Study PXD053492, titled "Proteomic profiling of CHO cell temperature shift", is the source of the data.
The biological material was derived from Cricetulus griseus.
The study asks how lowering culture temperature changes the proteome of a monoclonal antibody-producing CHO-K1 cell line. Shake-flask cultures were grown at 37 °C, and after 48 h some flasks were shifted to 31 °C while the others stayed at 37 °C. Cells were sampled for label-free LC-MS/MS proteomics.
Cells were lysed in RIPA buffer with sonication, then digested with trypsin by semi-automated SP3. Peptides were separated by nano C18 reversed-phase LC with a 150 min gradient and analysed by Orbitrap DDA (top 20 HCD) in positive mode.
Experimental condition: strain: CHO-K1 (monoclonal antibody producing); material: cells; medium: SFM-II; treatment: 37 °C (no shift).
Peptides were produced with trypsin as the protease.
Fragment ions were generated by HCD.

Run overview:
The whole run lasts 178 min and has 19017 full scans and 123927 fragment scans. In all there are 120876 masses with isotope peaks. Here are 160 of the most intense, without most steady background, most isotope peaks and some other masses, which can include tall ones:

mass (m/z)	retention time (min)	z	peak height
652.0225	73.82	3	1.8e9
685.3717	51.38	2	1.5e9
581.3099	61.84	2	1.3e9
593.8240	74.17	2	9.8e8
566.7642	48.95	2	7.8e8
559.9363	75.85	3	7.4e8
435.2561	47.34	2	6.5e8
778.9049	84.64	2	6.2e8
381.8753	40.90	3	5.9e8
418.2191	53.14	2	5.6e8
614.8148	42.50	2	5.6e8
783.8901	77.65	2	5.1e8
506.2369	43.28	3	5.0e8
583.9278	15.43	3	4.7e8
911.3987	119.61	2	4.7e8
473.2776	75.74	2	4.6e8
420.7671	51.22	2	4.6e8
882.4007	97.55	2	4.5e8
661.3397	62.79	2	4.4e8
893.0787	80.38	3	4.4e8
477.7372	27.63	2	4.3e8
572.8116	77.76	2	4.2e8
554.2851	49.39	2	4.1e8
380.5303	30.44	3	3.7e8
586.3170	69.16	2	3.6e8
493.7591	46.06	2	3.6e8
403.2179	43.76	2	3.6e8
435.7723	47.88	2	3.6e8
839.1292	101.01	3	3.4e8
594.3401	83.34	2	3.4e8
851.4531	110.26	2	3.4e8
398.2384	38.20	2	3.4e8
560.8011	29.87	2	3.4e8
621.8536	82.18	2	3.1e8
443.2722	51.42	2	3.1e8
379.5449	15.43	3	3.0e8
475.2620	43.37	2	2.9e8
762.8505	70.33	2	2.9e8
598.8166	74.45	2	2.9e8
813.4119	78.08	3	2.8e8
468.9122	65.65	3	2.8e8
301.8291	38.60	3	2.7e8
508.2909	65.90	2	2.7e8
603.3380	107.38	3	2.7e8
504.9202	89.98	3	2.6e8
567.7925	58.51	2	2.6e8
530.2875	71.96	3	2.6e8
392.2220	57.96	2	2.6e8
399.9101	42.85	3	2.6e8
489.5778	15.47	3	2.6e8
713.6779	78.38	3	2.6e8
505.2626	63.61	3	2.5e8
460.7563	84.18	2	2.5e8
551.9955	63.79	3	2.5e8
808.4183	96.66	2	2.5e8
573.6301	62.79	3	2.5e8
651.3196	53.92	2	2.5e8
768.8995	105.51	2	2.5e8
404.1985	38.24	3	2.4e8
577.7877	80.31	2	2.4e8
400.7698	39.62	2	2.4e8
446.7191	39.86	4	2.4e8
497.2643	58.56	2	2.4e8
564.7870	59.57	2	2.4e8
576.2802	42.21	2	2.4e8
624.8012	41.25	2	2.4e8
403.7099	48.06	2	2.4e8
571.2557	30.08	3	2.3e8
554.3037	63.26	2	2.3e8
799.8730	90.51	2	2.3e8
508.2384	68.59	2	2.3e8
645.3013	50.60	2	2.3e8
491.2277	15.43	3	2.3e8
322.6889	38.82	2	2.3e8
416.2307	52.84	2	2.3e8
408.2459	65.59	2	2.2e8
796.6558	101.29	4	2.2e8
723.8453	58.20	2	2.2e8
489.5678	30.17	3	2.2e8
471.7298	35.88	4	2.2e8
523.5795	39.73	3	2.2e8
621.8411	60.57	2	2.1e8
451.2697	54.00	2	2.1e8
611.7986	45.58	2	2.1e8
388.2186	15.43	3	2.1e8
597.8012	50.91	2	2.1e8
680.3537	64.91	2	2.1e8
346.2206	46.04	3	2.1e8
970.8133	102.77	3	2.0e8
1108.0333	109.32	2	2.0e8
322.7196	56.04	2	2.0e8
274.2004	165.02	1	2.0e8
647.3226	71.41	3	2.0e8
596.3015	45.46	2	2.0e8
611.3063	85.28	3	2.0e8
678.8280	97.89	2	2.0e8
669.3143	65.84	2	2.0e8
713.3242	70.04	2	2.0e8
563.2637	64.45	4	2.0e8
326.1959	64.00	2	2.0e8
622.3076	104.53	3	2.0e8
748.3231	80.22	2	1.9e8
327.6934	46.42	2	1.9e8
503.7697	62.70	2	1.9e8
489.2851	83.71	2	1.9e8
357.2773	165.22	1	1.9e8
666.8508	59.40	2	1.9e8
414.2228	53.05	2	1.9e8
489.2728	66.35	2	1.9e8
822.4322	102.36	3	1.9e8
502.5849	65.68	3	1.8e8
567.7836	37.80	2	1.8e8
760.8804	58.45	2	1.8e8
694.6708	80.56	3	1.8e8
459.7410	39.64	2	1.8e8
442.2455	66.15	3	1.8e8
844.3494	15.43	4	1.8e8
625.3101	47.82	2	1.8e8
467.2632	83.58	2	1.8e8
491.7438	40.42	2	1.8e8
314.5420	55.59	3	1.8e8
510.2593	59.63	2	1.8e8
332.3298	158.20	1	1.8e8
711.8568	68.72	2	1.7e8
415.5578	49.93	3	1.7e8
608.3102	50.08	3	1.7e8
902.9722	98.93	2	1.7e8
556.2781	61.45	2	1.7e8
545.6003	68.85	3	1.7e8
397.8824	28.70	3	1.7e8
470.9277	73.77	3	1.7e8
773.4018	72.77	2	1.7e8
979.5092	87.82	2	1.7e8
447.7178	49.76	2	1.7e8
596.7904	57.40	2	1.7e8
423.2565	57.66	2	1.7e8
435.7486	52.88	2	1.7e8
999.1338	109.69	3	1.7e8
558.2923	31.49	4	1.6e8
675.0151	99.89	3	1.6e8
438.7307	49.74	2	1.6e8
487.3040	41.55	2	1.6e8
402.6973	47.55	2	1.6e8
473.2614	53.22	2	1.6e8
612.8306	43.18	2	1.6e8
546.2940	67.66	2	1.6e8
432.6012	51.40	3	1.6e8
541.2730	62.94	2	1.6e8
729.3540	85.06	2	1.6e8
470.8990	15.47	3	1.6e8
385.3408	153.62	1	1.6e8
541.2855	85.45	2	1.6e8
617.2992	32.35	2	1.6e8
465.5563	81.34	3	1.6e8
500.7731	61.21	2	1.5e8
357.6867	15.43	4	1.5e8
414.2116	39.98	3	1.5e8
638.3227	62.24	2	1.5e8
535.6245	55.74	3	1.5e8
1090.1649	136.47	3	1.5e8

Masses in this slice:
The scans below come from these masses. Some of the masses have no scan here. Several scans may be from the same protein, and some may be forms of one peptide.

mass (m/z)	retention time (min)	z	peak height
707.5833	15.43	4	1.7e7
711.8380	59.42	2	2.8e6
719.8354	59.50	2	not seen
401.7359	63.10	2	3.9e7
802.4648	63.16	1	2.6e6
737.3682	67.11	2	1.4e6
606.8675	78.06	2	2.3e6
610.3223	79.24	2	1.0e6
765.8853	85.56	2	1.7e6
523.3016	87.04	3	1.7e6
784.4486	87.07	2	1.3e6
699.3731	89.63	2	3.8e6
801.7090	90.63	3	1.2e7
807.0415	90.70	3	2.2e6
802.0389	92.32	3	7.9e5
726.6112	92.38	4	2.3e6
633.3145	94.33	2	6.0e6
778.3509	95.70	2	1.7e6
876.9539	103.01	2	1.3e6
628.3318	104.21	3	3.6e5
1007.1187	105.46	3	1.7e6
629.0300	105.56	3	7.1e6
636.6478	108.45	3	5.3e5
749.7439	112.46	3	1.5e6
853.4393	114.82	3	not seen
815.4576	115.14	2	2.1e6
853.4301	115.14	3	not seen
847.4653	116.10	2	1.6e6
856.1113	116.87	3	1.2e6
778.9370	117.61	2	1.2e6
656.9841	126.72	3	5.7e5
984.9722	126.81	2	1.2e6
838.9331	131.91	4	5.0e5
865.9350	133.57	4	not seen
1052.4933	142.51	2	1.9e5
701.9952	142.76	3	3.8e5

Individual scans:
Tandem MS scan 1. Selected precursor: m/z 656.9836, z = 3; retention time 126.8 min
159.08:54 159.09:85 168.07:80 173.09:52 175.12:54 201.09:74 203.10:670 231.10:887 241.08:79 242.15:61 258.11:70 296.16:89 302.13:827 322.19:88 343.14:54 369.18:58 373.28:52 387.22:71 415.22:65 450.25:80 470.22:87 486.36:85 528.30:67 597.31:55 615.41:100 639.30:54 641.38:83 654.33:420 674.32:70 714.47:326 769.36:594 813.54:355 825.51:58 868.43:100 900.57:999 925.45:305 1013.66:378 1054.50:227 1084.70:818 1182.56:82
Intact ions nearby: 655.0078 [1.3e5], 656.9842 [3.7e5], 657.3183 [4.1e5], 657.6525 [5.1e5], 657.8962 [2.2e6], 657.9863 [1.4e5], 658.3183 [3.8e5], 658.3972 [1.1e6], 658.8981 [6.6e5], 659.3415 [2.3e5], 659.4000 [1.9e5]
Proposed sequence: EALSSWLQEGVDGFQFR, 99%
Interpreted peaks: 175.12 (y(1)+), 322.19 (y(2)+), 450.25 (y(3)+), 597.31 (y(4)+), 654.33 (y(5)+), 769.36 (y(6)+), 868.43 (y(7)+), 925.45 (y(8)+), 1054.50 (y(9)+), 1182.56 (y(10)+), 201.09 (b(2)+), 674.32 (b(6)+), 296.16 (b(3)-H2O+), 470.22 (b(5)-H2O+), 173.09 (a(2)+), 159.09 (imm. W)

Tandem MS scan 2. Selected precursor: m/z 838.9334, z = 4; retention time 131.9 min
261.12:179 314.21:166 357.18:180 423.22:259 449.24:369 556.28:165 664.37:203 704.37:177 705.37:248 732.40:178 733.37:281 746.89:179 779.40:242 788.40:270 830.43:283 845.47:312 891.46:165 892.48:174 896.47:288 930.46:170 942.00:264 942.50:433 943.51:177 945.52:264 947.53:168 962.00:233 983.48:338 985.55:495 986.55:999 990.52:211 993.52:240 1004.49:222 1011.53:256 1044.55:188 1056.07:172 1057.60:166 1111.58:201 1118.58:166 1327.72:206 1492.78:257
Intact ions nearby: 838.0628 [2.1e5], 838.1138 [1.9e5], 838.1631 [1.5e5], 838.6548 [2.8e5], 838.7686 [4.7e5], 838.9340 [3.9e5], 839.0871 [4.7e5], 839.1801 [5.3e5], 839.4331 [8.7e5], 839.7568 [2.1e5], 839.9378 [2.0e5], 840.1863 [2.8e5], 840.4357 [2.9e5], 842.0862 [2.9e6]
Proposed sequence: LGQEQGTSLSLENLYLNPHEGLLLHFPYVA, 60%
Interpreted peaks: 449.24 (y(4)+), 733.37 (y(6)+), 1492.78 (y(13)+), 746.89 (y(13)++), 942.00 (y(16)++), 556.28 (b(5)+), 1111.58 (y(19)-NH3++), 983.48 (b(10)-H2O+), 314.21 (internal LSL), 357.18 (internal LEN), 942.50 (y(16)++ 13C)

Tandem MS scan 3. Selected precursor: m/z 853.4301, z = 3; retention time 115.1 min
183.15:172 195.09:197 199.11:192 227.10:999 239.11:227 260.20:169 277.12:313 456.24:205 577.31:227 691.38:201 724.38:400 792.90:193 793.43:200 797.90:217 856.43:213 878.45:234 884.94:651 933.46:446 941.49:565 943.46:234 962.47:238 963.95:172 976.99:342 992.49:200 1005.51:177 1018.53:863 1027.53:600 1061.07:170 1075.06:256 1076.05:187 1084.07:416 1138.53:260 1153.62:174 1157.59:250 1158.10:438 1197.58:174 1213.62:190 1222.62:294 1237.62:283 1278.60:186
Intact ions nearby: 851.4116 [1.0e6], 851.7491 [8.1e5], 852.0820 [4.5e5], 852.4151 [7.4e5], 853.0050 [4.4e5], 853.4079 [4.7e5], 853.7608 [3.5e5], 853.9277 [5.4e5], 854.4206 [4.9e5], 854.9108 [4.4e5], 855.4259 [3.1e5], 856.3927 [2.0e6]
Proposed sequence: KPKPMLETEVLDSDAGGLATIFEP, 90%
Interpreted peaks: 1153.62 (b(10)+), 577.31 (b(10)++), 691.38 (b(12)++), 856.43 (b(16)++), 884.94 (b(17)++), 941.49 (b(18)++), 976.99 (b(19)++), 1027.53 (b(20)++), 1084.07 (b(21)++), 1157.59 (b(22)++), 227.10 (y(2)-H2O+), 1018.53 (b(20)-H2O++), 1075.06 (b(21)-H2O++), 1213.62 (b(23)-NH3++), 277.12 (internal FE), 1158.10 (b(22)++ 13C)

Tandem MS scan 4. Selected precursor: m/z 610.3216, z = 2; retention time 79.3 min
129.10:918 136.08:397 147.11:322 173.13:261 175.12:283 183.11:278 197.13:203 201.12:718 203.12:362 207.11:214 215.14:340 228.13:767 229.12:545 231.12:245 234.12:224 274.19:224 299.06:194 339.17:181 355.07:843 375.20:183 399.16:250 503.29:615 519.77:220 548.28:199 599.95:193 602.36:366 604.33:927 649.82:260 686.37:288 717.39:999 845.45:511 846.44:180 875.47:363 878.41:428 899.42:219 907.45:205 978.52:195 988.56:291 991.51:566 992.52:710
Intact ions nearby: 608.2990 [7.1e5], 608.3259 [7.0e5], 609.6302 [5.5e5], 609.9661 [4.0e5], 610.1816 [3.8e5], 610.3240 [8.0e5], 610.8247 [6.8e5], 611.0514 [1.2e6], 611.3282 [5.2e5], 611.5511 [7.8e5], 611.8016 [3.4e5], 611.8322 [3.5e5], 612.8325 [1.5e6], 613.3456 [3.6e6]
Proposed sequence: LNFQDVGLSAR, 99%
Interpreted peaks: 175.12 (y(1)+), 503.29 (y(5)+), 602.36 (y(6)+), 717.39 (y(7)+), 845.45 (y(8)+), 992.52 (y(9)+), 228.13 (b(2)+), 375.20 (b(3)+)

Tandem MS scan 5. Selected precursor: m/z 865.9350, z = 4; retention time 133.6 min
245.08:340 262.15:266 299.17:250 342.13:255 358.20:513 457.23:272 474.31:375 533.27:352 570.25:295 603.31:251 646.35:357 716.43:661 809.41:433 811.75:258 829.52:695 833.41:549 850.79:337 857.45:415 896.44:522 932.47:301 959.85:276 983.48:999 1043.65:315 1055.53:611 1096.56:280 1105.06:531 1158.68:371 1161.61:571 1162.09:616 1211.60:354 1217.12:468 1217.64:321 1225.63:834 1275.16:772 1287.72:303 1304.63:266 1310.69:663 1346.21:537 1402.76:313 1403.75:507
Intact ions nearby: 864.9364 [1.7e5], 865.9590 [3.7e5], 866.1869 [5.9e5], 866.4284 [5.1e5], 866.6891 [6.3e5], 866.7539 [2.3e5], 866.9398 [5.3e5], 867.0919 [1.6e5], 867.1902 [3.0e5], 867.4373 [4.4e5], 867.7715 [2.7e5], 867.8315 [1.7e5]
Proposed sequence: no confident match
Seems to contain ions of: FEVNISELPDEIDISSYIEQTR, charge 3, m/z 866.42; its peaks: 533.27 (y(4)+), 646.35 (y(5)+), 932.47 (b(8)+), 983.48 (y(8)+), 1096.56 (y(9)+)

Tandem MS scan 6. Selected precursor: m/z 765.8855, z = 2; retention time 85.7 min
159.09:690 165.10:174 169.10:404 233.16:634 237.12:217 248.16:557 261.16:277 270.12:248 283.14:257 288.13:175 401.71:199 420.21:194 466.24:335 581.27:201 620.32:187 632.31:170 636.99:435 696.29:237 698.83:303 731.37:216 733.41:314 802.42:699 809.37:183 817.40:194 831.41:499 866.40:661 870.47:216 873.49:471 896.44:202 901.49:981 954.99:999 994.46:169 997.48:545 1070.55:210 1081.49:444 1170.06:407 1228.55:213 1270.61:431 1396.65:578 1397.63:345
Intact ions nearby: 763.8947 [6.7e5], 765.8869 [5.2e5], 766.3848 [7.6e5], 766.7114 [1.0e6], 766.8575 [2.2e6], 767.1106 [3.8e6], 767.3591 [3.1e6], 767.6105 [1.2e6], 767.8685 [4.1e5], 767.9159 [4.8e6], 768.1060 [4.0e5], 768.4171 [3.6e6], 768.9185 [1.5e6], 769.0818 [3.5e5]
Proposed sequence: LFSSVTFETVGESK, 90%
Interpreted peaks: 420.21 (y(4)+), 620.32 (y(6)+), 896.44 (y(8)+), 997.48 (y(9)+), 1270.61 (y(12)+), 261.16 (b(2)+), 233.16 (a(2)+)
Likely interfering peptide: QRPYSVAVPAFSQGLDDYGAR, charge 3, m/z 766.38; its peaks: 466.24 (y(4)+), 581.27 (y(5)+), 632.31 (b(5)+), 802.42 (b(7)+), 866.40 (y(8)+), 901.49 (b(8)+), 994.46 (y(9)+), 1081.49 (y(10)+), 1228.55 (y(11)+), 1396.65 (y(13)+)

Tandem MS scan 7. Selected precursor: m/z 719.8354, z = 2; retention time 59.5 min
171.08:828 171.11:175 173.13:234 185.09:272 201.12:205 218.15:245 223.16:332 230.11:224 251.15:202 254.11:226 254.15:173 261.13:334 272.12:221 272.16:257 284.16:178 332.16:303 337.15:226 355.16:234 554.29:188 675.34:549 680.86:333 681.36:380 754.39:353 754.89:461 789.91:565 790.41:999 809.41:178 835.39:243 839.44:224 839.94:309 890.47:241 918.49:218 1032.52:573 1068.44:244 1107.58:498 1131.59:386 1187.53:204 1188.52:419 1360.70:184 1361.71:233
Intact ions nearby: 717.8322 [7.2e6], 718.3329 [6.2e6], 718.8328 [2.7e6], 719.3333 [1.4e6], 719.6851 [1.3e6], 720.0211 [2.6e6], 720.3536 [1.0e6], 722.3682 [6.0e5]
Proposed sequence: AVTVM(ox)MDPSSTQR, 45%; or AVTVMM(ox)DPSSTQR, 40%
The peaks do not settle the modification site.
Interpreted peaks for the first candidate: 675.34 (y(6)+), 1068.44 (y(9)+), 171.11 (b(2)+), 272.16 (b(3)+), 254.15 (b(3)-H2O+)

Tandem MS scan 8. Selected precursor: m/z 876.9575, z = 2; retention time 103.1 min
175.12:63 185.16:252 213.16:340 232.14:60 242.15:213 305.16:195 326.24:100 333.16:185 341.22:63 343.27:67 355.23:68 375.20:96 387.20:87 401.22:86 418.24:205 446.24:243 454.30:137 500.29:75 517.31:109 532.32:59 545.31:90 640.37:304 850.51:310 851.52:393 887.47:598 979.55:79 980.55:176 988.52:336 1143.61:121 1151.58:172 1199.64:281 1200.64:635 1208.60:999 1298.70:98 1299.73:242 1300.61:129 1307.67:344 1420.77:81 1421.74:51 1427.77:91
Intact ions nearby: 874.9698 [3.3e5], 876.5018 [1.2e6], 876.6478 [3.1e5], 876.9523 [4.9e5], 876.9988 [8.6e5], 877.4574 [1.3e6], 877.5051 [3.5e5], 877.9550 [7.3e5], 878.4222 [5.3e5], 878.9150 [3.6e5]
Proposed sequence: AGGFLVGYTPSGNPIFR, 99%
Interpreted peaks: 175.12 (y(1)+), 532.32 (y(4)+), 887.47 (y(8)+), 988.52 (y(9)+), 1151.58 (y(10)+), 1208.60 (y(11)+), 1307.67 (y(12)+), 333.16 (b(4)+), 446.24 (b(5)+), 545.31 (b(6)+), 305.16 (y(2)-NH3+), 418.24 (y(3)-NH3+), 517.31 (a(6)+), 375.20 (internal GGFL)
Likely interfering peptide: VLIQVGYEPLPPTIGR, charge 2, m/z 876.51; its peaks: 213.16 (b(2)+), 232.14 (y(2)+), 326.24 (b(3)+), 454.30 (b(4)+), 640.37 (y(6)+), 850.51 (y(8)+), 979.55 (y(9)+), 1199.64 (y(11)+)

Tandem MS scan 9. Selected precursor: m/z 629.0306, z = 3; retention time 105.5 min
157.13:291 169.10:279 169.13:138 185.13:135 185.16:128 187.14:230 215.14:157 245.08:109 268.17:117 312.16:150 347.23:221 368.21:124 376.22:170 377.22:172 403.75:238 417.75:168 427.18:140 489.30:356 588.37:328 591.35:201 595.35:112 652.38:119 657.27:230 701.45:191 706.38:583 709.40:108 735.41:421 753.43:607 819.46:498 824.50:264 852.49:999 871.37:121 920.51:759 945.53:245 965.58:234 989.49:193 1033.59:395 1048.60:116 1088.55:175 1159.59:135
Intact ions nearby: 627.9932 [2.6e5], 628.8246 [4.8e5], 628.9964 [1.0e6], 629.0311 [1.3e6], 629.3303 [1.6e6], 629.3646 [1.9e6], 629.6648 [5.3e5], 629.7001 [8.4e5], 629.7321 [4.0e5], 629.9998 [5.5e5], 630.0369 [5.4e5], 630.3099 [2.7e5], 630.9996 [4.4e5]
Proposed sequence: VRIPEGTVLTLDMLTVK, 99%
Interpreted peaks: 347.23 (y(3)+), 591.35 (y(5)+), 706.38 (y(6)+), 819.46 (y(7)+), 920.51 (y(8)+), 1033.59 (y(9)+), 595.35 (b(5)+), 652.38 (b(6)+), 753.43 (b(7)+), 377.22 (b(7)++), 852.49 (b(8)+), 965.58 (b(9)+), 735.41 (b(7)-H2O+), 368.21 (b(7)-H2O++), 417.75 (b(8)-H2O++), 1048.60 (b(10)-H2O+), 824.50 (a(8)+), 187.14 (internal LT-CO), 215.14 (internal LT)

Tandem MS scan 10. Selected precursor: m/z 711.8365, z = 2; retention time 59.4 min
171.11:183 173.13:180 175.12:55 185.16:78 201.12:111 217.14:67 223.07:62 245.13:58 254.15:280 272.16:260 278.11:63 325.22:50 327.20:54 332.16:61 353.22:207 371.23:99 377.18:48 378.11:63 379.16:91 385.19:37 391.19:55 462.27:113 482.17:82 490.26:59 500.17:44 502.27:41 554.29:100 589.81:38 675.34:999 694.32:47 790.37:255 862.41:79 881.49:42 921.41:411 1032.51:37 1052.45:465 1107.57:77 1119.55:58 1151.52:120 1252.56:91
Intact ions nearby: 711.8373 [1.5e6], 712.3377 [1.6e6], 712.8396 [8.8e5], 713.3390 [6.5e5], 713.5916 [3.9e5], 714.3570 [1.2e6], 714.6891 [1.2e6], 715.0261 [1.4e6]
Proposed sequence: AVTVMMDPSSTQR, 99%
Interpreted peaks: 175.12 (y(1)+), 675.34 (y(6)+), 790.37 (y(7)+), 921.41 (y(8)+), 1052.45 (y(9)+), 1151.52 (y(10)+), 1252.56 (y(11)+), 171.11 (b(2)+), 272.16 (b(3)+), 371.23 (b(4)+), 502.27 (b(5)+), 254.15 (b(3)-H2O+), 353.22 (b(4)-H2O+), 173.13 (internal VT-CO), 201.12 (internal VT), 332.16 (internal TVM), 378.11 (internal MMD)

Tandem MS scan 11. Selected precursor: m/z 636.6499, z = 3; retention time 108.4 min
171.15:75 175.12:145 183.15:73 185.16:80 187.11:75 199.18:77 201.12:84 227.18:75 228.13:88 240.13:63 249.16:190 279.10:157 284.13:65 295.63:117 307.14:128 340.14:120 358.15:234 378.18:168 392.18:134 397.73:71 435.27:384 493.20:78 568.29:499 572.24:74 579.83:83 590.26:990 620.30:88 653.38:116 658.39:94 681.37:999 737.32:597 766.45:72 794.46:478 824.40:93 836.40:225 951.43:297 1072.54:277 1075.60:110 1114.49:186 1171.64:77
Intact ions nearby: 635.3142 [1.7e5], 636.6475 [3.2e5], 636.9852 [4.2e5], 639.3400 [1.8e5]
Proposed sequence: HGYPLILYDVFPDAC(cam)K, 99%
Interpreted peaks: 307.14 (y(2)+), 378.18 (y(3)+), 493.20 (y(4)+), 590.26 (y(5)+), 295.63 (y(5)++), 737.32 (y(6)+), 836.40 (y(7)+), 951.43 (y(8)+), 1114.49 (y(9)+), 358.15 (b(3)+), 568.29 (b(5)+), 681.37 (b(6)+), 794.46 (b(7)+), 397.73 (b(7)++), 1072.54 (b(9)+), 572.24 (y(5)-H2O+), 340.14 (b(3)-H2O+), 653.38 (a(6)+), 199.18 (internal LI-CO), 227.18 (internal LI), 279.10 (internal YD), 284.13 (internal PDA), 392.18 (internal LYD)

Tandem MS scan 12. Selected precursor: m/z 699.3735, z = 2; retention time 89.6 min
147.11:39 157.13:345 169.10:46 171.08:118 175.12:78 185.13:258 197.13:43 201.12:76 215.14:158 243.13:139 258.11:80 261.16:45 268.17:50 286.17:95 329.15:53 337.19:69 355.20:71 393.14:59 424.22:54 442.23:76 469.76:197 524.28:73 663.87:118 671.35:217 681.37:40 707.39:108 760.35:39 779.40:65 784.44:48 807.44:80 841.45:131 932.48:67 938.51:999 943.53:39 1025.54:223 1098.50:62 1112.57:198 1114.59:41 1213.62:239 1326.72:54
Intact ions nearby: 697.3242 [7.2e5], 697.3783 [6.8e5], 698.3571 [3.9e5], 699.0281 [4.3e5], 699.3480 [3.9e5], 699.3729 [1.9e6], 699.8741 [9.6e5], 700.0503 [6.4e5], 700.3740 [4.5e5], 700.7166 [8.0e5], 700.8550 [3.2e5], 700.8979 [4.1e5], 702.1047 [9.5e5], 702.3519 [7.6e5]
Proposed sequence: ALTSSPGIFSYVR, 99%
Interpreted peaks: 175.12 (y(1)+), 524.28 (y(4)+), 671.35 (y(5)+), 784.44 (y(6)+), 841.45 (y(7)+), 938.51 (y(8)+), 469.76 (y(8)++), 1025.54 (y(9)+), 1112.57 (y(10)+), 1213.62 (y(11)+), 185.13 (b(2)+), 286.17 (b(3)+), 268.17 (b(3)-H2O+), 355.20 (b(4)-H2O+), 442.23 (b(5)-H2O+), 157.13 (a(2)+), 197.13 (internal LT-H2O), 215.14 (internal LT), 261.16 (internal IF), 329.15 (internal SSPG)

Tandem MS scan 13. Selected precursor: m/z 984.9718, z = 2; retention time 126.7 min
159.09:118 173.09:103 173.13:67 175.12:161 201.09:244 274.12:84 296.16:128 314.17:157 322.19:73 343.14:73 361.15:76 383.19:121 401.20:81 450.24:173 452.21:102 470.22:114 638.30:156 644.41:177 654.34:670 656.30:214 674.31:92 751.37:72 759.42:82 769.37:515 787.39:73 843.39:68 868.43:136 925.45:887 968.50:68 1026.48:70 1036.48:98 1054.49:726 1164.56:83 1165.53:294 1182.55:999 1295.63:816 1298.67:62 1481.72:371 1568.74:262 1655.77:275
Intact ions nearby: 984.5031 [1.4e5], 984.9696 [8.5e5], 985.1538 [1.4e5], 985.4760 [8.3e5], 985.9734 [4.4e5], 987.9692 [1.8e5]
Same neutral mass as scan 1, at another charge and at about the same time. Recurring here: that scan's y(2)+, y(3)+, y(5)+, y(6)+, y(7)+, y(8)+, y(9)+ and y(10)+.
Proposed sequence: EALSSWLQEGVDGFQFR, 99%
Interpreted peaks: 175.12 (y(1)+), 322.19 (y(2)+), 450.24 (y(3)+), 654.34 (y(5)+), 769.37 (y(6)+), 868.43 (y(7)+), 925.45 (y(8)+), 1054.49 (y(9)+), 1182.55 (y(10)+), 1295.63 (y(11)+), 1481.72 (y(12)+), 1568.74 (y(13)+), 1655.77 (y(14)+), 201.09 (b(2)+), 314.17 (b(3)+), 401.20 (b(4)+), 674.31 (b(6)+), 787.39 (b(7)+), 751.37 (y(6)-H2O+), 1036.48 (y(9)-H2O+), 1164.56 (y(10)-H2O+), 1165.53 (y(10)-NH3+), 296.16 (b(3)-H2O+), 383.19 (b(4)-H2O+), 470.22 (b(5)-H2O+), 656.30 (b(6)-H2O+), 1026.48 (b(9)-H2O+), 173.09 (a(2)+), 274.12 (internal SW), 343.14 (internal SSW-H2O), 361.15 (internal SSW), 159.09 (imm. W)

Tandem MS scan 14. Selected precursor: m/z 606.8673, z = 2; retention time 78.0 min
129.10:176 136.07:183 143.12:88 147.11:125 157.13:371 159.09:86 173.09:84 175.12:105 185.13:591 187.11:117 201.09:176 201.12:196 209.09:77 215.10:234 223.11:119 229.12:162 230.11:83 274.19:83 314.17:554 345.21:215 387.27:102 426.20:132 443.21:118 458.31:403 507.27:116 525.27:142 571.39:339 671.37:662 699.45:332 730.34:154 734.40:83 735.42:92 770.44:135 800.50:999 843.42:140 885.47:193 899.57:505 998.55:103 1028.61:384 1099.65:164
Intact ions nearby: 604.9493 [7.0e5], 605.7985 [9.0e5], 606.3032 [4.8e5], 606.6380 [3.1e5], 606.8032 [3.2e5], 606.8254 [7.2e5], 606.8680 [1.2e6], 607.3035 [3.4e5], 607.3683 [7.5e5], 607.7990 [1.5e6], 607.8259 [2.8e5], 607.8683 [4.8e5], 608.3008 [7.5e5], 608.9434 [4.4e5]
Proposed sequence: LAEVTQIAIVR, 99%
Interpreted peaks: 175.12 (y(1)+), 274.19 (y(2)+), 387.27 (y(3)+), 458.31 (y(4)+), 571.39 (y(5)+), 699.45 (y(6)+), 800.50 (y(7)+), 899.57 (y(8)+), 1028.61 (y(9)+), 1099.65 (y(10)+), 185.13 (b(2)+), 314.17 (b(3)+), 157.13 (a(2)+), 173.09 (internal AE-CO), 201.09 (internal AE), 201.12 (internal VT), 229.12 (internal EV), 230.11 (internal TQ)
Likely interfering peptide: VDIDVPNVDVK, charge 2, m/z 606.83; its peaks: 147.11 (y(1)+), 215.10 (b(2)+), 443.21 (b(4)+), 671.37 (y(6)+), 770.44 (y(7)+), 885.47 (y(8)+), 998.55 (y(9)+)

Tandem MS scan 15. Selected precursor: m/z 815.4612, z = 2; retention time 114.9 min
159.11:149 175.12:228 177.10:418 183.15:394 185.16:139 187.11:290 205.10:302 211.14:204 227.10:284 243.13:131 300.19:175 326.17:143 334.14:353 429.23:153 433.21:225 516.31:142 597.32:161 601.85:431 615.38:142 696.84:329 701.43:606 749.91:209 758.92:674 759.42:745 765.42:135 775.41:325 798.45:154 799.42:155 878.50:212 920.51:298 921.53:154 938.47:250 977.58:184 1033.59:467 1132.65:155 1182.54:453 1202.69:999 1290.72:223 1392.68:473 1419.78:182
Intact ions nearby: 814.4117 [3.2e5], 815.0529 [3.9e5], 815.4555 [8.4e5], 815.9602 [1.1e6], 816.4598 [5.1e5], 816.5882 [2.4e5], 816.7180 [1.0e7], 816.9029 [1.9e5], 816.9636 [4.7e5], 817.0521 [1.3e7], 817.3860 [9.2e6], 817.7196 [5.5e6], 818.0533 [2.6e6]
Proposed sequence: IPEGTVLTLDMLTVK, 90%
Interpreted peaks: 920.51 (y(8)+), 1033.59 (y(9)+), 1132.65 (y(10)+), 1290.72 (y(12)+), 1419.78 (y(13)+), 758.92 (y(14)++), 211.14 (b(2)+), 597.32 (b(6)+), 749.91 (y(14)-H2O++), 183.15 (a(2)+), 759.42 (y(14)++ 13C)

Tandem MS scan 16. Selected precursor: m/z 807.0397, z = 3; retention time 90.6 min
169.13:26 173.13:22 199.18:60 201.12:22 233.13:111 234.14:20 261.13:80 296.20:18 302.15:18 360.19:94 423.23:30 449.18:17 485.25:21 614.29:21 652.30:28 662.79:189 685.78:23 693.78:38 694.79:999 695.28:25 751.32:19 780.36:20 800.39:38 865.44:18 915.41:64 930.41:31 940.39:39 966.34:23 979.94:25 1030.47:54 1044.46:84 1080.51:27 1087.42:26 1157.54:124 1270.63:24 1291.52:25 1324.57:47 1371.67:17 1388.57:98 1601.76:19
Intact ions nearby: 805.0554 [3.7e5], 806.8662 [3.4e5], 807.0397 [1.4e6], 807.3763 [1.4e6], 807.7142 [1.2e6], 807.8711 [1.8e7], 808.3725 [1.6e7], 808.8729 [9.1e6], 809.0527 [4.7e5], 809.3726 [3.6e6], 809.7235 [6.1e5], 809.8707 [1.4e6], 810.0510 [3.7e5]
Proposed sequence: M(ox)LVTVEEDDTILEDSVENHSK, 99%
Interpreted peaks: 234.14 (y(2)+), 485.25 (y(4)+), 614.29 (y(5)+), 800.39 (y(7)+), 915.41 (y(8)+), 1044.46 (y(9)+), 1157.54 (y(10)+), 1270.63 (y(11)+), 1371.67 (y(12)+), 930.41 (y(16)++), 979.94 (y(17)++), 1030.47 (y(18)++), 261.13 (b(2)+), 360.19 (b(3)+), 296.20 (b(3)-CH4SO+), 233.13 (a(2)+)
Likely interfering peptide: IIPGFM(ox)C(cam)QGGDFTR, charge 2, m/z 807.87; its peaks: 423.23 (y(3)+), 652.30 (y(6)+), 780.36 (y(7)+), 940.39 (y(8)+), 1291.52 (y(11)+), 1388.57 (y(12)+)

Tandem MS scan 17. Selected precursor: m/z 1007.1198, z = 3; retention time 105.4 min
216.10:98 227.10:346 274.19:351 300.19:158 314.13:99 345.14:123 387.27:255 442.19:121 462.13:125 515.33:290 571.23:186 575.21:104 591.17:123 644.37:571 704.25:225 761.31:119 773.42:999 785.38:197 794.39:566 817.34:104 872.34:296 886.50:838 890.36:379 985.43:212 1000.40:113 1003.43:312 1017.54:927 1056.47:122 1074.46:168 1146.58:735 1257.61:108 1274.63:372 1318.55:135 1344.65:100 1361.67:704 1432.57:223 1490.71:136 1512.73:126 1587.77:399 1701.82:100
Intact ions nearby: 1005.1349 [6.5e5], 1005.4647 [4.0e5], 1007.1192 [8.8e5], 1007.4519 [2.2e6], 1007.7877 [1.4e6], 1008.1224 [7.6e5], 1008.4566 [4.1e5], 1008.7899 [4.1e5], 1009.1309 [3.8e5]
Proposed sequence: SVLC(cam)GEDEIAEDNPESQEMLEEQLVR, 99%
Interpreted peaks: 274.19 (y(2)+), 387.27 (y(3)+), 515.33 (y(4)+), 644.37 (y(5)+), 773.42 (y(6)+), 886.50 (y(7)+), 1017.54 (y(8)+), 1146.58 (y(9)+), 1274.63 (y(10)+), 1361.67 (y(11)+), 1490.71 (y(12)+), 1587.77 (y(13)+), 794.39 (y(13)++), 1701.82 (y(14)+), 300.19 (b(3)+), 761.31 (b(7)+), 890.36 (b(8)+), 1003.43 (b(9)+), 1074.46 (b(10)+), 1318.55 (b(12)+), 1432.57 (b(13)+), 1257.61 (y(10)-NH3+), 1344.65 (y(11)-NH3+), 785.38 (y(13)-H2O++), 872.34 (b(8)-H2O+), 985.43 (b(9)-H2O+), 1056.47 (b(10)-H2O+), 216.10 (internal SQ), 227.10 (internal PE), 314.13 (internal PES), 345.14 (internal ESQ), 442.19 (internal PESQ), 462.13 (internal C(cam)GED), 571.23 (internal PESQE)

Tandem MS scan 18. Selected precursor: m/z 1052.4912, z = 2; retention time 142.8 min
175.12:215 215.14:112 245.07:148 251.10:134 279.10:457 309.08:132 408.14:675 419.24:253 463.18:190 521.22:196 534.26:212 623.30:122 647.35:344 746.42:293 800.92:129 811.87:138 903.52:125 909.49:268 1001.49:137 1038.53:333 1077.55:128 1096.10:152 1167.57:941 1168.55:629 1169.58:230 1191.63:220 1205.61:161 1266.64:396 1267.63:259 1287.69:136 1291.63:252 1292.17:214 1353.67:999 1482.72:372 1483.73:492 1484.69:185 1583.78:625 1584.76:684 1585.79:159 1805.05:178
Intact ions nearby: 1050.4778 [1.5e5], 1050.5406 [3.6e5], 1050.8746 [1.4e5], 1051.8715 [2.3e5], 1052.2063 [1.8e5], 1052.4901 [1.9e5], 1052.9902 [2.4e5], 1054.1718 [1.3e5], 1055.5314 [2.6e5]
Proposed sequence: YDELTESVEEYVLDMLR, 99%
Interpreted peaks: 175.12 (y(1)+), 419.24 (y(3)+), 534.26 (y(4)+), 647.35 (y(5)+), 746.42 (y(6)+), 909.49 (y(7)+), 1038.53 (y(8)+), 1167.57 (y(9)+), 1266.64 (y(10)+), 1353.67 (y(11)+), 1482.72 (y(12)+), 1583.78 (y(13)+), 279.10 (b(2)+), 408.14 (b(3)+), 521.22 (b(4)+), 251.10 (a(2)+), 215.14 (internal LT), 245.07 (internal DE), 1483.73 (y(12)+ 13C)

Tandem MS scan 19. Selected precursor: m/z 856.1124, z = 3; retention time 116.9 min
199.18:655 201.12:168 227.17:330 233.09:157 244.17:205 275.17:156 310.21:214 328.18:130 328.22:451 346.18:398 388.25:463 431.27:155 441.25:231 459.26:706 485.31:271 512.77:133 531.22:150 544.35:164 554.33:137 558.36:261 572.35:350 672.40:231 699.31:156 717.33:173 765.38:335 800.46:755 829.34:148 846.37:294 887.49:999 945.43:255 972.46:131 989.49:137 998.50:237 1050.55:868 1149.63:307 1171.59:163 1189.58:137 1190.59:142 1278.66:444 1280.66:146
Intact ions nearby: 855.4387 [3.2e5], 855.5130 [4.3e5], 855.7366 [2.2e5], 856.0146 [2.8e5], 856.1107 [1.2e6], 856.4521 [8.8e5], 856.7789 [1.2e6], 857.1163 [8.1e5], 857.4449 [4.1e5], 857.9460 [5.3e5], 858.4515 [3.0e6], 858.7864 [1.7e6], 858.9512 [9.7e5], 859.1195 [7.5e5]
Proposed sequence: IITMLPTSMNSVEVYSGANGILQK, 99%
Interpreted peaks: 275.17 (y(2)+), 388.25 (y(3)+), 558.36 (y(5)+), 672.40 (y(6)+), 800.46 (y(8)+), 887.49 (y(9)+), 1050.55 (y(10)+), 1149.63 (y(11)+), 1278.66 (y(12)+), 227.17 (b(2)+), 328.22 (b(3)+), 459.26 (b(4)+), 572.35 (b(5)+), 1189.58 (b(11)+), 310.21 (b(3)-H2O+), 441.25 (b(4)-H2O+), 554.33 (b(5)-H2O+), 1171.59 (b(11)-H2O+), 199.18 (a(2)+), 431.27 (a(4)+), 544.35 (a(5)+), 233.09 (internal TM), 346.18 (internal ITM), 531.22 (internal PTSMN)

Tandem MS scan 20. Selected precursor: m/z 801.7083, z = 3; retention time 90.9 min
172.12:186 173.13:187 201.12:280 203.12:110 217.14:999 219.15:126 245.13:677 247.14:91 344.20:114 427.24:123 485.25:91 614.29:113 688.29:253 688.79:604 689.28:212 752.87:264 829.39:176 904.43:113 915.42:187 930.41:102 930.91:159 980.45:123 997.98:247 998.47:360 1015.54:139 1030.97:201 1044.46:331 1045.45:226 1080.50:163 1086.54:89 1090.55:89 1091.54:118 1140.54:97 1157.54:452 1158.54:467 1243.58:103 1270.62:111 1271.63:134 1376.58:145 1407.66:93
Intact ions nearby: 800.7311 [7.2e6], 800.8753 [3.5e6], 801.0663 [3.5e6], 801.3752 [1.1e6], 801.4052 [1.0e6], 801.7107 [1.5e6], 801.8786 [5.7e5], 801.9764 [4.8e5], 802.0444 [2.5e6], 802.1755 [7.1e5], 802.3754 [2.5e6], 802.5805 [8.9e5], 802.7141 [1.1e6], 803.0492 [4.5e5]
Relative to scan 16, this peptide measures about 15.99 Da lighter. The peaks in common include scan 16's y(4)+, y(5)+, y(8)+, y(9)+, y(10)+, y(11)+ and y(16)++. Shifted by that mass: that scan's b(2)+ to 245.13, b(3)+ to 344.20.
Proposed sequence: MLVTVEEDDTILEDSVENHSK, 90%
Interpreted peaks: 485.25 (y(4)+), 614.29 (y(5)+), 915.42 (y(8)+), 1044.46 (y(9)+), 1157.54 (y(10)+), 1270.62 (y(11)+), 930.41 (y(16)++), 245.13 (b(2)+), 344.20 (b(3)+), 427.24 (b(4)-H2O+), 217.14 (a(2)+), 930.91 (y(16)++ 13C), 1158.54 (y(10)+ 13C), 1271.63 (y(11)+ 13C)

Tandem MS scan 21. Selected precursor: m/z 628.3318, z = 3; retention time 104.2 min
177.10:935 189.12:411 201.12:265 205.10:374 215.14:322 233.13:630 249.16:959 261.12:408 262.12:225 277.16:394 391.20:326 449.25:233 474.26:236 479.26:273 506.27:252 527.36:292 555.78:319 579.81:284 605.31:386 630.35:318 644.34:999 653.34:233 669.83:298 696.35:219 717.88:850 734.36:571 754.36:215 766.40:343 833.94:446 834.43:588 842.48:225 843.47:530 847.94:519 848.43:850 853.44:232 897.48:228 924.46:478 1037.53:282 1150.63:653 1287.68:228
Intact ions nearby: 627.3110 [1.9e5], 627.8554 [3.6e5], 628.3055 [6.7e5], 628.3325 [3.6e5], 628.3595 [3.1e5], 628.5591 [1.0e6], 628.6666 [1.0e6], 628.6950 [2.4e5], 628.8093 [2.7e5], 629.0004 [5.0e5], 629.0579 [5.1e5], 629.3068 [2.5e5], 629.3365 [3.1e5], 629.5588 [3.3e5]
Proposed sequence: YLNPHEGLLLHFPYVA, 99%
Interpreted peaks: 189.12 (y(2)+), 449.25 (y(4)+), 277.16 (b(2)+), 391.20 (b(3)+), 754.36 (b(6)+), 924.46 (b(8)+), 1037.53 (b(9)+), 1150.63 (b(10)+), 1287.68 (b(11)+), 644.34 (b(11)++), 717.88 (b(12)++), 766.40 (b(13)++), 847.94 (b(14)++), 897.48 (b(15)++), 249.16 (a(2)+), 233.13 (internal PY-CO), 261.12 (internal PY), 848.43 (b(14)++ 13C)

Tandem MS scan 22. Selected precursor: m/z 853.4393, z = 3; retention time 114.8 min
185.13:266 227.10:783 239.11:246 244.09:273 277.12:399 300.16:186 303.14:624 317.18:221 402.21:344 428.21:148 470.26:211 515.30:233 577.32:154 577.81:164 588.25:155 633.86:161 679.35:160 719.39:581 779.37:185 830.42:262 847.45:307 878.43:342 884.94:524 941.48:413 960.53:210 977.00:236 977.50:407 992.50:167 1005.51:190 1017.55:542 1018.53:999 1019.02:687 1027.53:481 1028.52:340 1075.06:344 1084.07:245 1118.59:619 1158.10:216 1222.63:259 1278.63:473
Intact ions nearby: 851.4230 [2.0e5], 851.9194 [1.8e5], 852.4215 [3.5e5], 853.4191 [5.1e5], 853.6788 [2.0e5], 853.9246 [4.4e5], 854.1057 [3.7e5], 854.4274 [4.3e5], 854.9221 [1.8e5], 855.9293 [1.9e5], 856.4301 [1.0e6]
Same precursor as scan 3 and at about the same time. Shared peaks include that scan's b(10)++, b(17)++, b(18)++, b(19)++, b(20)++ and b(21)++.
Proposed sequence: KPKPMLETEVLDSDAGGLATIFEP, 90%
Interpreted peaks: 577.32 (b(10)++), 633.86 (b(11)++), 884.94 (b(17)++), 941.48 (b(18)++), 977.00 (b(19)++), 1027.53 (b(20)++), 1084.07 (b(21)++), 227.10 (y(2)-H2O+), 1019.02 (b(20)-NH3++), 1075.06 (b(21)-H2O++), 244.09 (internal DAG), 977.50 (b(19)++ 13C)

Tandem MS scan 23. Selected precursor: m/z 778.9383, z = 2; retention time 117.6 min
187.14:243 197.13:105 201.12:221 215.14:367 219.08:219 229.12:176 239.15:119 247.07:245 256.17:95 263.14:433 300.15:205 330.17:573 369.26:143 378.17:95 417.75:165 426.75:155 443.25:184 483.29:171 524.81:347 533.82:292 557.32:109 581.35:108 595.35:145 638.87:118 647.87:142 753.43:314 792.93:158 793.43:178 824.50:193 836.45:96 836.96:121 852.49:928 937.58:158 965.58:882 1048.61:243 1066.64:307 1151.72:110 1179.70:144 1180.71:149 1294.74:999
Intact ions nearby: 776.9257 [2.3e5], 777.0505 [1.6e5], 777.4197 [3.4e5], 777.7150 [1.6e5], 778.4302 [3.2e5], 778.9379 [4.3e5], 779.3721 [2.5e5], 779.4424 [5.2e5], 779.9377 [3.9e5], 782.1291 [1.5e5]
Compared with scan 9, this peptide measures about 328.21 Da lighter. The peaks in common include that scan's b(5)+, b(7)+, b(8)+ and b(9)+. Moved by the same mass: scan 9's y(5)+ to 263.14 (y(2)+ here), y(6)+ to 378.17 (y(3)+ here).
Proposed sequence: VRIPEGTVLTLDML, 99%
Interpreted peaks: 263.14 (y(2)+), 378.17 (y(3)+), 256.17 (b(2)+), 369.26 (b(3)+), 595.35 (b(5)+), 753.43 (b(7)+), 852.49 (b(8)+), 426.75 (b(8)++), 965.58 (b(9)+), 483.29 (b(9)++), 1066.64 (b(10)+), 533.82 (b(10)++), 1179.70 (b(11)+), 1294.74 (b(12)+), 647.87 (b(12)++), 239.15 (b(2)-NH3+), 417.75 (b(8)-H2O++), 1048.61 (b(10)-H2O+), 524.81 (b(10)-H2O++), 581.35 (b(11)-H2O++), 638.87 (b(12)-H2O++), 824.50 (a(8)+), 937.58 (a(9)+), 1151.72 (a(11)+), 187.14 (internal LT-CO), 197.13 (internal LT-H2O), 201.12 (internal TV), 215.14 (internal LT), 219.08 (internal DM-CO), 229.12 (internal LD), 247.07 (internal DM), 330.17 (internal TLD), 443.25 (internal LTLD)

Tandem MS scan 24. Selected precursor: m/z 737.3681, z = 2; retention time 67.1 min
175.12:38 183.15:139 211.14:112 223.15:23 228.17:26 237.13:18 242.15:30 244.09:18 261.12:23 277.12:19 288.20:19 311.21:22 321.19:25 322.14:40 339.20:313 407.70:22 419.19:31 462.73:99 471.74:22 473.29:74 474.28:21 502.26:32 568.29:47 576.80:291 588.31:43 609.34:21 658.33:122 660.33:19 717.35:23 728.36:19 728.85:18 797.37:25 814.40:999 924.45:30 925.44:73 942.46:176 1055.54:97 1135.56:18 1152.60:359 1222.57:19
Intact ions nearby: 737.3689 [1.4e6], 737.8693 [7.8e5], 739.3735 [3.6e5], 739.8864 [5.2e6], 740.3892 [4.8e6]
Proposed sequence: SAYPLQPEDANLR, 99%
Interpreted peaks: 175.12 (y(1)+), 288.20 (y(2)+), 473.29 (y(4)+), 588.31 (y(5)+), 717.35 (y(6)+), 814.40 (y(7)+), 407.70 (y(7)++), 942.46 (y(8)+), 471.74 (y(8)++), 1055.54 (y(9)+), 1152.60 (y(10)+), 576.80 (y(10)++), 658.33 (y(11)++), 322.14 (b(3)+), 419.19 (b(4)+), 660.33 (b(6)+), 797.37 (y(7)-NH3+), 924.45 (y(8)-H2O+), 925.44 (y(8)-NH3+), 462.73 (y(8)-H2O++), 1135.56 (y(10)-NH3+), 568.29 (y(10)-NH3++), 728.36 (precursor-H2O++), 728.85 (precursor-NH3++), 183.15 (internal PL-CO), 211.14 (internal PL), 242.15 (internal LQ), 261.12 (internal YP), 339.20 (internal PLQ)

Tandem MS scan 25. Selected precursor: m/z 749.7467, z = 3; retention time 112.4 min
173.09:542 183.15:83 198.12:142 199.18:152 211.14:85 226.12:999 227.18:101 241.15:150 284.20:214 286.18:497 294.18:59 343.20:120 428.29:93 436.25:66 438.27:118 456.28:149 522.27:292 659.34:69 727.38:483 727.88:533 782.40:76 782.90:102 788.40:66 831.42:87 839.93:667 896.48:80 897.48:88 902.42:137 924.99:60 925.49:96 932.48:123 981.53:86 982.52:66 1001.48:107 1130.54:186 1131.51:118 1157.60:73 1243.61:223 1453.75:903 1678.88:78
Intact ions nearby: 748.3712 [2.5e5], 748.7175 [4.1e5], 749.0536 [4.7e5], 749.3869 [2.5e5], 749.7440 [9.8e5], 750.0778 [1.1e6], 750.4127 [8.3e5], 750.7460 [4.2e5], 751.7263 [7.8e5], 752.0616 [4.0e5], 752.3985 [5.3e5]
Proposed sequence: TAILGLPQPLLEVNEHPMFK, 99%
Interpreted peaks: 294.18 (y(2)+), 522.27 (y(4)+), 659.34 (y(5)+), 902.42 (y(7)+), 1001.48 (y(8)+), 1130.54 (y(9)+), 1243.61 (y(10)+), 1453.75 (y(12)+), 727.38 (y(12)++), 1678.88 (y(14)+), 839.93 (y(14)++), 896.48 (y(15)++), 924.99 (y(16)++), 981.53 (y(17)++), 173.09 (b(2)+), 286.18 (b(3)+), 456.28 (b(5)+), 782.40 (y(13)-H2O++), 782.90 (y(13)-NH3++), 831.42 (y(14)-NH3++), 438.27 (b(5)-H2O+), 428.29 (a(5)+), 183.15 (internal LP-CO), 198.12 (internal PQ-CO), 199.18 (internal IL-CO), 211.14 (internal LP), 226.12 (internal PQ), 227.18 (internal IL), 284.20 (internal ILG), 436.25 (internal LPQP), 727.88 (y(12)++ 13C), 925.49 (y(16)++ 13C)

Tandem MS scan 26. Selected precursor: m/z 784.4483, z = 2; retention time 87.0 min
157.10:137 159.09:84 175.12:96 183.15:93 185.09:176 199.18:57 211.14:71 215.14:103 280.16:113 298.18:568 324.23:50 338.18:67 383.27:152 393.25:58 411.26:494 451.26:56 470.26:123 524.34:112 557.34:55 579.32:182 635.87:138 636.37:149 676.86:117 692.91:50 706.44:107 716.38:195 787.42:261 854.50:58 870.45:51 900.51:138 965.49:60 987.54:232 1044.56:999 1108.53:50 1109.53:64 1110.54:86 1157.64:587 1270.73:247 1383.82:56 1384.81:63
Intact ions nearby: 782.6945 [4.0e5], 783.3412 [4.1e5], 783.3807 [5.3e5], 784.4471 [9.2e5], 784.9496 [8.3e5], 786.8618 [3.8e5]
Proposed sequence: SPILLGSLAHQIYR, 99%
Interpreted peaks: 175.12 (y(1)+), 338.18 (y(2)+), 451.26 (y(3)+), 579.32 (y(4)+), 716.38 (y(5)+), 787.42 (y(6)+), 900.51 (y(7)+), 987.54 (y(8)+), 1044.56 (y(9)+), 1157.64 (y(10)+), 1270.73 (y(11)+), 635.87 (y(11)++), 1383.82 (y(12)+), 185.09 (b(2)+), 298.18 (b(3)+), 411.26 (b(4)+), 524.34 (b(5)+), 280.16 (b(3)-H2O+), 393.25 (b(4)-H2O+), 157.10 (a(2)+), 383.27 (a(4)+), 183.15 (internal PI-CO), 211.14 (internal PI), 324.23 (internal PIL), 636.37 (y(11)++ 13C), 1384.81 (y(12)+ 13C)

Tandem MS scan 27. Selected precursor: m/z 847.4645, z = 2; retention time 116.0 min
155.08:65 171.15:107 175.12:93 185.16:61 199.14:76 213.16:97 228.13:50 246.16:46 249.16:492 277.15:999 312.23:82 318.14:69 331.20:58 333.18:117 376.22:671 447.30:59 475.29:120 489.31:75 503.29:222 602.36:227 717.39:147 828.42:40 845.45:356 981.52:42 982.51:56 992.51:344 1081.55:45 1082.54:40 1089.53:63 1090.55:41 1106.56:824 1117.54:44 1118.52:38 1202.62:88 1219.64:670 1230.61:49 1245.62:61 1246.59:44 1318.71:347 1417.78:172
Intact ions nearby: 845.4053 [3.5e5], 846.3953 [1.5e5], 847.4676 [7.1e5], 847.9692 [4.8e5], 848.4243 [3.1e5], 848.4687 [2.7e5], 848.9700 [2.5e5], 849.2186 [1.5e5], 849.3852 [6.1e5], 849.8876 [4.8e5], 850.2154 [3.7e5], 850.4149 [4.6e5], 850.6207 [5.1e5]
Compared with scan 4, this peptide measures about 474.29 Da heavier. The peaks in common include scan 4's y(1)+, y(5)+, y(6)+, y(7)+, y(8)+ and y(9)+.
Proposed sequence: YLVVLNFQDVGLSAR, 99%
Interpreted peaks: 175.12 (y(1)+), 246.16 (y(2)+), 333.18 (y(3)+), 503.29 (y(5)+), 602.36 (y(6)+), 717.39 (y(7)+), 845.45 (y(8)+), 992.51 (y(9)+), 1106.56 (y(10)+), 1219.64 (y(11)+), 1318.71 (y(12)+), 1417.78 (y(13)+), 277.15 (b(2)+), 376.22 (b(3)+), 475.29 (b(4)+), 828.42 (y(8)-NH3+), 1089.53 (y(10)-NH3+), 1202.62 (y(11)-NH3+), 249.16 (a(2)+), 447.30 (a(4)+), 171.15 (internal VV-CO), 185.16 (internal LV-CO), 199.14 (internal VV), 213.16 (internal LV), 228.13 (internal LN), 312.23 (internal LVV)

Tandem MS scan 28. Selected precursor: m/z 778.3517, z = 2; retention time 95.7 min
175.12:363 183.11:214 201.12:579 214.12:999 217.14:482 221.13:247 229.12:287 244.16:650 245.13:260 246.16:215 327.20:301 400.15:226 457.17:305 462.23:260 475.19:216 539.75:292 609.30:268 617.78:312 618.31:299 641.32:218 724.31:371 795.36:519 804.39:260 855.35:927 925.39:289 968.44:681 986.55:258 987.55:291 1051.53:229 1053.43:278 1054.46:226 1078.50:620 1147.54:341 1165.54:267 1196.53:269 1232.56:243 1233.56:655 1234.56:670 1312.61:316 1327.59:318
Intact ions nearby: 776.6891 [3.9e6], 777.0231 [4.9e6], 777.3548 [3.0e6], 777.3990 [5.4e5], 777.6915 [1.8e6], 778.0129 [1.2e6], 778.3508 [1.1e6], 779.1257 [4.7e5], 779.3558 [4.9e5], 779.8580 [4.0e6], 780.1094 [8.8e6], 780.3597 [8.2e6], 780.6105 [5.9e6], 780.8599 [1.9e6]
Proposed sequence: EVMDLIMAC(cam)C(cam)VSK, 99%
Interpreted peaks: 724.31 (y(6)+), 855.35 (y(7)+), 968.44 (y(8)+), 1196.53 (y(10)+), 1327.59 (y(11)+), 229.12 (b(2)+), 475.19 (b(4)+), 457.17 (b(4)-H2O+), 201.12 (a(2)+)

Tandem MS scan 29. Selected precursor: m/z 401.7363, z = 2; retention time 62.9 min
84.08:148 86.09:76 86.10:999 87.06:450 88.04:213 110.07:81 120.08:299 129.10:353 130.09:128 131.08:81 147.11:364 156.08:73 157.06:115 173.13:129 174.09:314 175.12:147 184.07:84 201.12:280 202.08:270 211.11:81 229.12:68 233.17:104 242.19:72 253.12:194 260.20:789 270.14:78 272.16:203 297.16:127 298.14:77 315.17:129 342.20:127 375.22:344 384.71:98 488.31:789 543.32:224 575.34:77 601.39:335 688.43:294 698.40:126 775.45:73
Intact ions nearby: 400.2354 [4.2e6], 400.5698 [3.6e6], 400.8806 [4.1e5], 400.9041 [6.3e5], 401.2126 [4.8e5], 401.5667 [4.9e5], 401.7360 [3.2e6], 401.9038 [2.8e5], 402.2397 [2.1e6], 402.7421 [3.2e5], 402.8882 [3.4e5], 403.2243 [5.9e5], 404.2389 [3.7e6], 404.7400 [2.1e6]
Proposed sequence: NSILDLK, 99%
Interpreted peaks: 147.11 (y(1)+), 260.20 (y(2)+), 375.22 (y(3)+), 488.31 (y(4)+), 601.39 (y(5)+), 688.43 (y(6)+), 202.08 (b(2)+), 315.17 (b(3)+), 129.10 (y(1)-H2O+), 130.09 (y(1)-NH3+), 242.19 (y(2)-H2O+), 184.07 (b(2)-H2O+), 297.16 (b(3)-H2O+), 298.14 (b(3)-NH3+), 87.06 (a(1)+), 174.09 (a(2)+), 173.13 (internal SI-CO), 201.12 (internal SI), 229.12 (internal LD), 342.20 (internal ILD), 84.08 (imm. K-NH3), 86.10 (imm. L/I), 88.04 (imm. D)

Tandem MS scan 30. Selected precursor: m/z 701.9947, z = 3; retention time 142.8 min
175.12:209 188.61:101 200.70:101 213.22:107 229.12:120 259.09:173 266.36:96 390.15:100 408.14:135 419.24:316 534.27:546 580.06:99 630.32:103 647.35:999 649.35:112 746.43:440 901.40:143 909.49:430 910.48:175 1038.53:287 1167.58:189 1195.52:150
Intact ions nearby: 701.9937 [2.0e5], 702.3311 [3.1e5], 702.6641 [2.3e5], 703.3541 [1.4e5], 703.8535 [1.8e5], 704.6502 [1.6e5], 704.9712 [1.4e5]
The same neutral mass as scan 18, in a different charge state and at about the same time. Shared peaks include that scan's y(1)+, y(3)+, y(4)+, y(5)+, y(6)+, y(7)+, y(8)+ and y(9)+.
Proposed sequence: YDELTESVEEYVLDMLR, 99%
Interpreted peaks: 175.12 (y(1)+), 419.24 (y(3)+), 534.27 (y(4)+), 647.35 (y(5)+), 746.43 (y(6)+), 909.49 (y(7)+), 1038.53 (y(8)+), 1167.58 (y(9)+), 408.14 (b(3)+), 1195.52 (b(10)+), 630.32 (y(5)-NH3+), 229.12 (internal VE), 259.09 (internal EE)

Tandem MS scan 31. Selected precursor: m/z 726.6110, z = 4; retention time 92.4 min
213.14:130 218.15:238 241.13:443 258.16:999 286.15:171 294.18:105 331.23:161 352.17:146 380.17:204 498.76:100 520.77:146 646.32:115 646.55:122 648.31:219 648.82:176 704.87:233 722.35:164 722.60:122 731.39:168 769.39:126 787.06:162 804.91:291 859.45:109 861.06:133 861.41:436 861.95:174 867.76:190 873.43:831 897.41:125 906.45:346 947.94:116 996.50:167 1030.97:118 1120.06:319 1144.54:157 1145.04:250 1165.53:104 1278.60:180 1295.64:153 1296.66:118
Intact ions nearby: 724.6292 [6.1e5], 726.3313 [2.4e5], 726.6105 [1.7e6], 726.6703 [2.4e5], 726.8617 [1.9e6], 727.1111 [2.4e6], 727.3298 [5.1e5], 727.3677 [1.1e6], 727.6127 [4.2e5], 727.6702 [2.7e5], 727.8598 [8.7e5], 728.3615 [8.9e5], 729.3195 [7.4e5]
Proposed sequence: WVGGQHPC(cam)FIIAEIGQNHQGDLDIAK, 90%
Interpreted peaks: 218.15 (y(2)+), 331.23 (y(3)+), 731.39 (y(7)+), 859.45 (y(8)+), 996.50 (y(9)+), 498.76 (y(9)++), 704.87 (y(13)++), 769.39 (y(14)++), 1120.06 (y(20)++), 873.43 (y(24)+++), 906.45 (y(25)+++), 286.15 (b(2)+), 1295.64 (b(11)+), 648.31 (b(11)++), 804.91 (b(14)++), 1165.53 (b(10)-NH3+), 1278.60 (b(11)-NH3+), 258.16 (a(2)+), 722.35 (precursor-NH3++++), 380.17 (internal QNH), 722.60 (precursor-NH3++++ 13C)

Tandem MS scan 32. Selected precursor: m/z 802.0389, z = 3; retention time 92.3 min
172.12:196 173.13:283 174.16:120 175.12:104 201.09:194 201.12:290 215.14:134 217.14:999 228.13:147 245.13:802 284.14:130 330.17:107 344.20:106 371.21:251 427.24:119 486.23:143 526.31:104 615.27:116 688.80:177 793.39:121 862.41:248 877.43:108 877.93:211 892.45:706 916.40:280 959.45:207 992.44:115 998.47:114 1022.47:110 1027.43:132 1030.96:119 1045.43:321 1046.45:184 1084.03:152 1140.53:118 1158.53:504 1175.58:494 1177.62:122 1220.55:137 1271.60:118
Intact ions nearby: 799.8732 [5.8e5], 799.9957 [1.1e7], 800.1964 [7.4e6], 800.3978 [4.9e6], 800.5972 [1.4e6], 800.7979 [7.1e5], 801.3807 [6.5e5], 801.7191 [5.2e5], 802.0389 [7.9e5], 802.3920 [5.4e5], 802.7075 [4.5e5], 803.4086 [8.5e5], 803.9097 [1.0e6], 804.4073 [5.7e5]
Compared with scan 20, this peptide measures about 0.99 Da heavier. The peaks in common include scan 20's b(2)+ and b(3)+. Shifted by that mass: that scan's y(4)+ to 486.23, y(5)+ to 615.27, y(8)+ to 916.40, y(9)+ to 1045.43, y(10)+ to 1158.53.
Proposed sequence: MLVTVEEDDTILEDSVEN(deam)HSK, 90%
Interpreted peaks: 371.21 (y(3)+), 486.23 (y(4)+), 615.27 (y(5)+), 916.40 (y(8)+), 1045.43 (y(9)+), 1158.53 (y(10)+), 1271.60 (y(11)+), 1030.96 (y(18)++), 245.13 (b(2)+), 344.20 (b(3)+), 1027.43 (y(9)-H2O+), 1140.53 (y(10)-H2O+), 427.24 (b(4)-H2O+), 526.31 (b(5)-H2O+), 217.14 (a(2)+), 173.13 (internal VT-CO), 201.12 (internal VT), 215.14 (internal TI), 330.17 (internal TVE)

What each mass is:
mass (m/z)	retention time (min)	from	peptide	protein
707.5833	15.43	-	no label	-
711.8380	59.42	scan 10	AVTVMMDPSSTQR	Xpo5
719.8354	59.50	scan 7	AVTVM(ox)MDPSSTQR (site uncertain)	Xpo5
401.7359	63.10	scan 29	NSILDLK	LAMP1
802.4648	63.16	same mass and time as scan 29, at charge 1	NSILDLK	LAMP1
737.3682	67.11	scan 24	SAYPLQPEDANLR	Nans
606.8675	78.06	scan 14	LAEVTQIAIVR	Xpo5
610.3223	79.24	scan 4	LNFQDVGLSAR	Amino acid transporter heavy chain SLC3A2 (A0A8C2QQ95)
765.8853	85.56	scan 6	LFSSVTFETVGESK	Xpo5
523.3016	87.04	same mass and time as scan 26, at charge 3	SPILLGSLAHQIYR	Hibadh
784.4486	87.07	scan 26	SPILLGSLAHQIYR	Hibadh
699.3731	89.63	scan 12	ALTSSPGIFSYVR	Amino acid transporter heavy chain SLC3A2 (A0A8C2QQ95)
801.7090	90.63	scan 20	MLVTVEEDDTILEDSVENHSK	Nans
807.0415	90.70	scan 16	M(ox)LVTVEEDDTILEDSVENHSK	Nans
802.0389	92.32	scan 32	MLVTVEEDDTILEDSVEN(deam)HSK	Nans
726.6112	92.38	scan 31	WVGGQHPC(cam)FIIAEIGQNHQGDLDIAK	Nans
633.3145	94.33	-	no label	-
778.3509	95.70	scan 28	EVMDLIMAC(cam)C(cam)VSK	Xpo5
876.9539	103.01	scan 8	AGGFLVGYTPSGNPIFR	Xpo5
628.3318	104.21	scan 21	YLNPHEGLLLHFPYVA	Amino acid transporter heavy chain SLC3A2 (A0A8C2QQ95)
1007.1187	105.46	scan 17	SVLC(cam)GEDEIAEDNPESQEMLEEQLVR	Xpo5
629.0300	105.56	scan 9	VRIPEGTVLTLDMLTVK	Nans
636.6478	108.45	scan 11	HGYPLILYDVFPDAC(cam)K	Hibadh
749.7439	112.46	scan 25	TAILGLPQPLLEVNEHPMFK	Xpo5
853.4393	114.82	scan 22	KPKPMLETEVLDSDAGGLATIFEP	Xpo5
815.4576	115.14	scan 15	IPEGTVLTLDMLTVK	Nans
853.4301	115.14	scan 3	KPKPMLETEVLDSDAGGLATIFEP	Xpo5
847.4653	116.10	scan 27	YLVVLNFQDVGLSAR	Amino acid transporter heavy chain SLC3A2 (A0A8C2QQ95)
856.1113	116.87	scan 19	IITMLPTSMNSVEVYSGANGILQK	Hibadh
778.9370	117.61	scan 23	VRIPEGTVLTLDML	Nans
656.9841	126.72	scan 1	EALSSWLQEGVDGFQFR	Amino acid transporter heavy chain SLC3A2 (A0A8C2QQ95)
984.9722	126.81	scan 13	EALSSWLQEGVDGFQFR	Amino acid transporter heavy chain SLC3A2 (A0A8C2QQ95)
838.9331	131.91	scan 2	LGQEQGTSLSLENLYLNPHEGLLLHFPYVA (uncertain)	Amino acid transporter heavy chain SLC3A2 (A0A8C2QQ95), if the peptide is right
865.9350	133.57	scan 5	no label	-
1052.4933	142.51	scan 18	YDELTESVEEYVLDMLR	Integrator complex subunit 1 (A0A061I5S7)
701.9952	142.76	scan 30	YDELTESVEEYVLDMLR	Integrator complex subunit 1 (A0A061I5S7)

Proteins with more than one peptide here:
- Scans 1, 4, 12, 13, 21 and 27: 5 peptides of Amino acid transporter heavy chain SLC3A2 (A0A8C2QQ95). These scans cover residues 267-283, 482-494, 502-516 and 557-572 of its 572 residues. Scan 2 may belong here too.
- Scans 3, 6, 7, 8, 10, 14, 17, 22, 25 and 28: 8 peptides of Exportin-5 (Xpo5, G3HYU7). These scans cover residues 16-28, 54-64, 577-590, 746-762, 811-830, 938-963, 968-980 and 1181-1204 of its 1204 residues.
- Scans 9, 15, 16, 20, 23, 24, 31 and 32: 6 peptides of N-acetylneuraminate-9-phosphate synthase (Nans, A0A8C2N8U5). These scans cover residues 12-37, 186-198, 299-315 and 335-355 of its 359 residues.
- Scans 11, 19 and 26: 3 peptides of 3-hydroxyisobutyrate dehydrogenase (Hibadh, A0A8C2QE64). These scans cover residues 60-75, 98-121 and 297-310 of its 335 residues.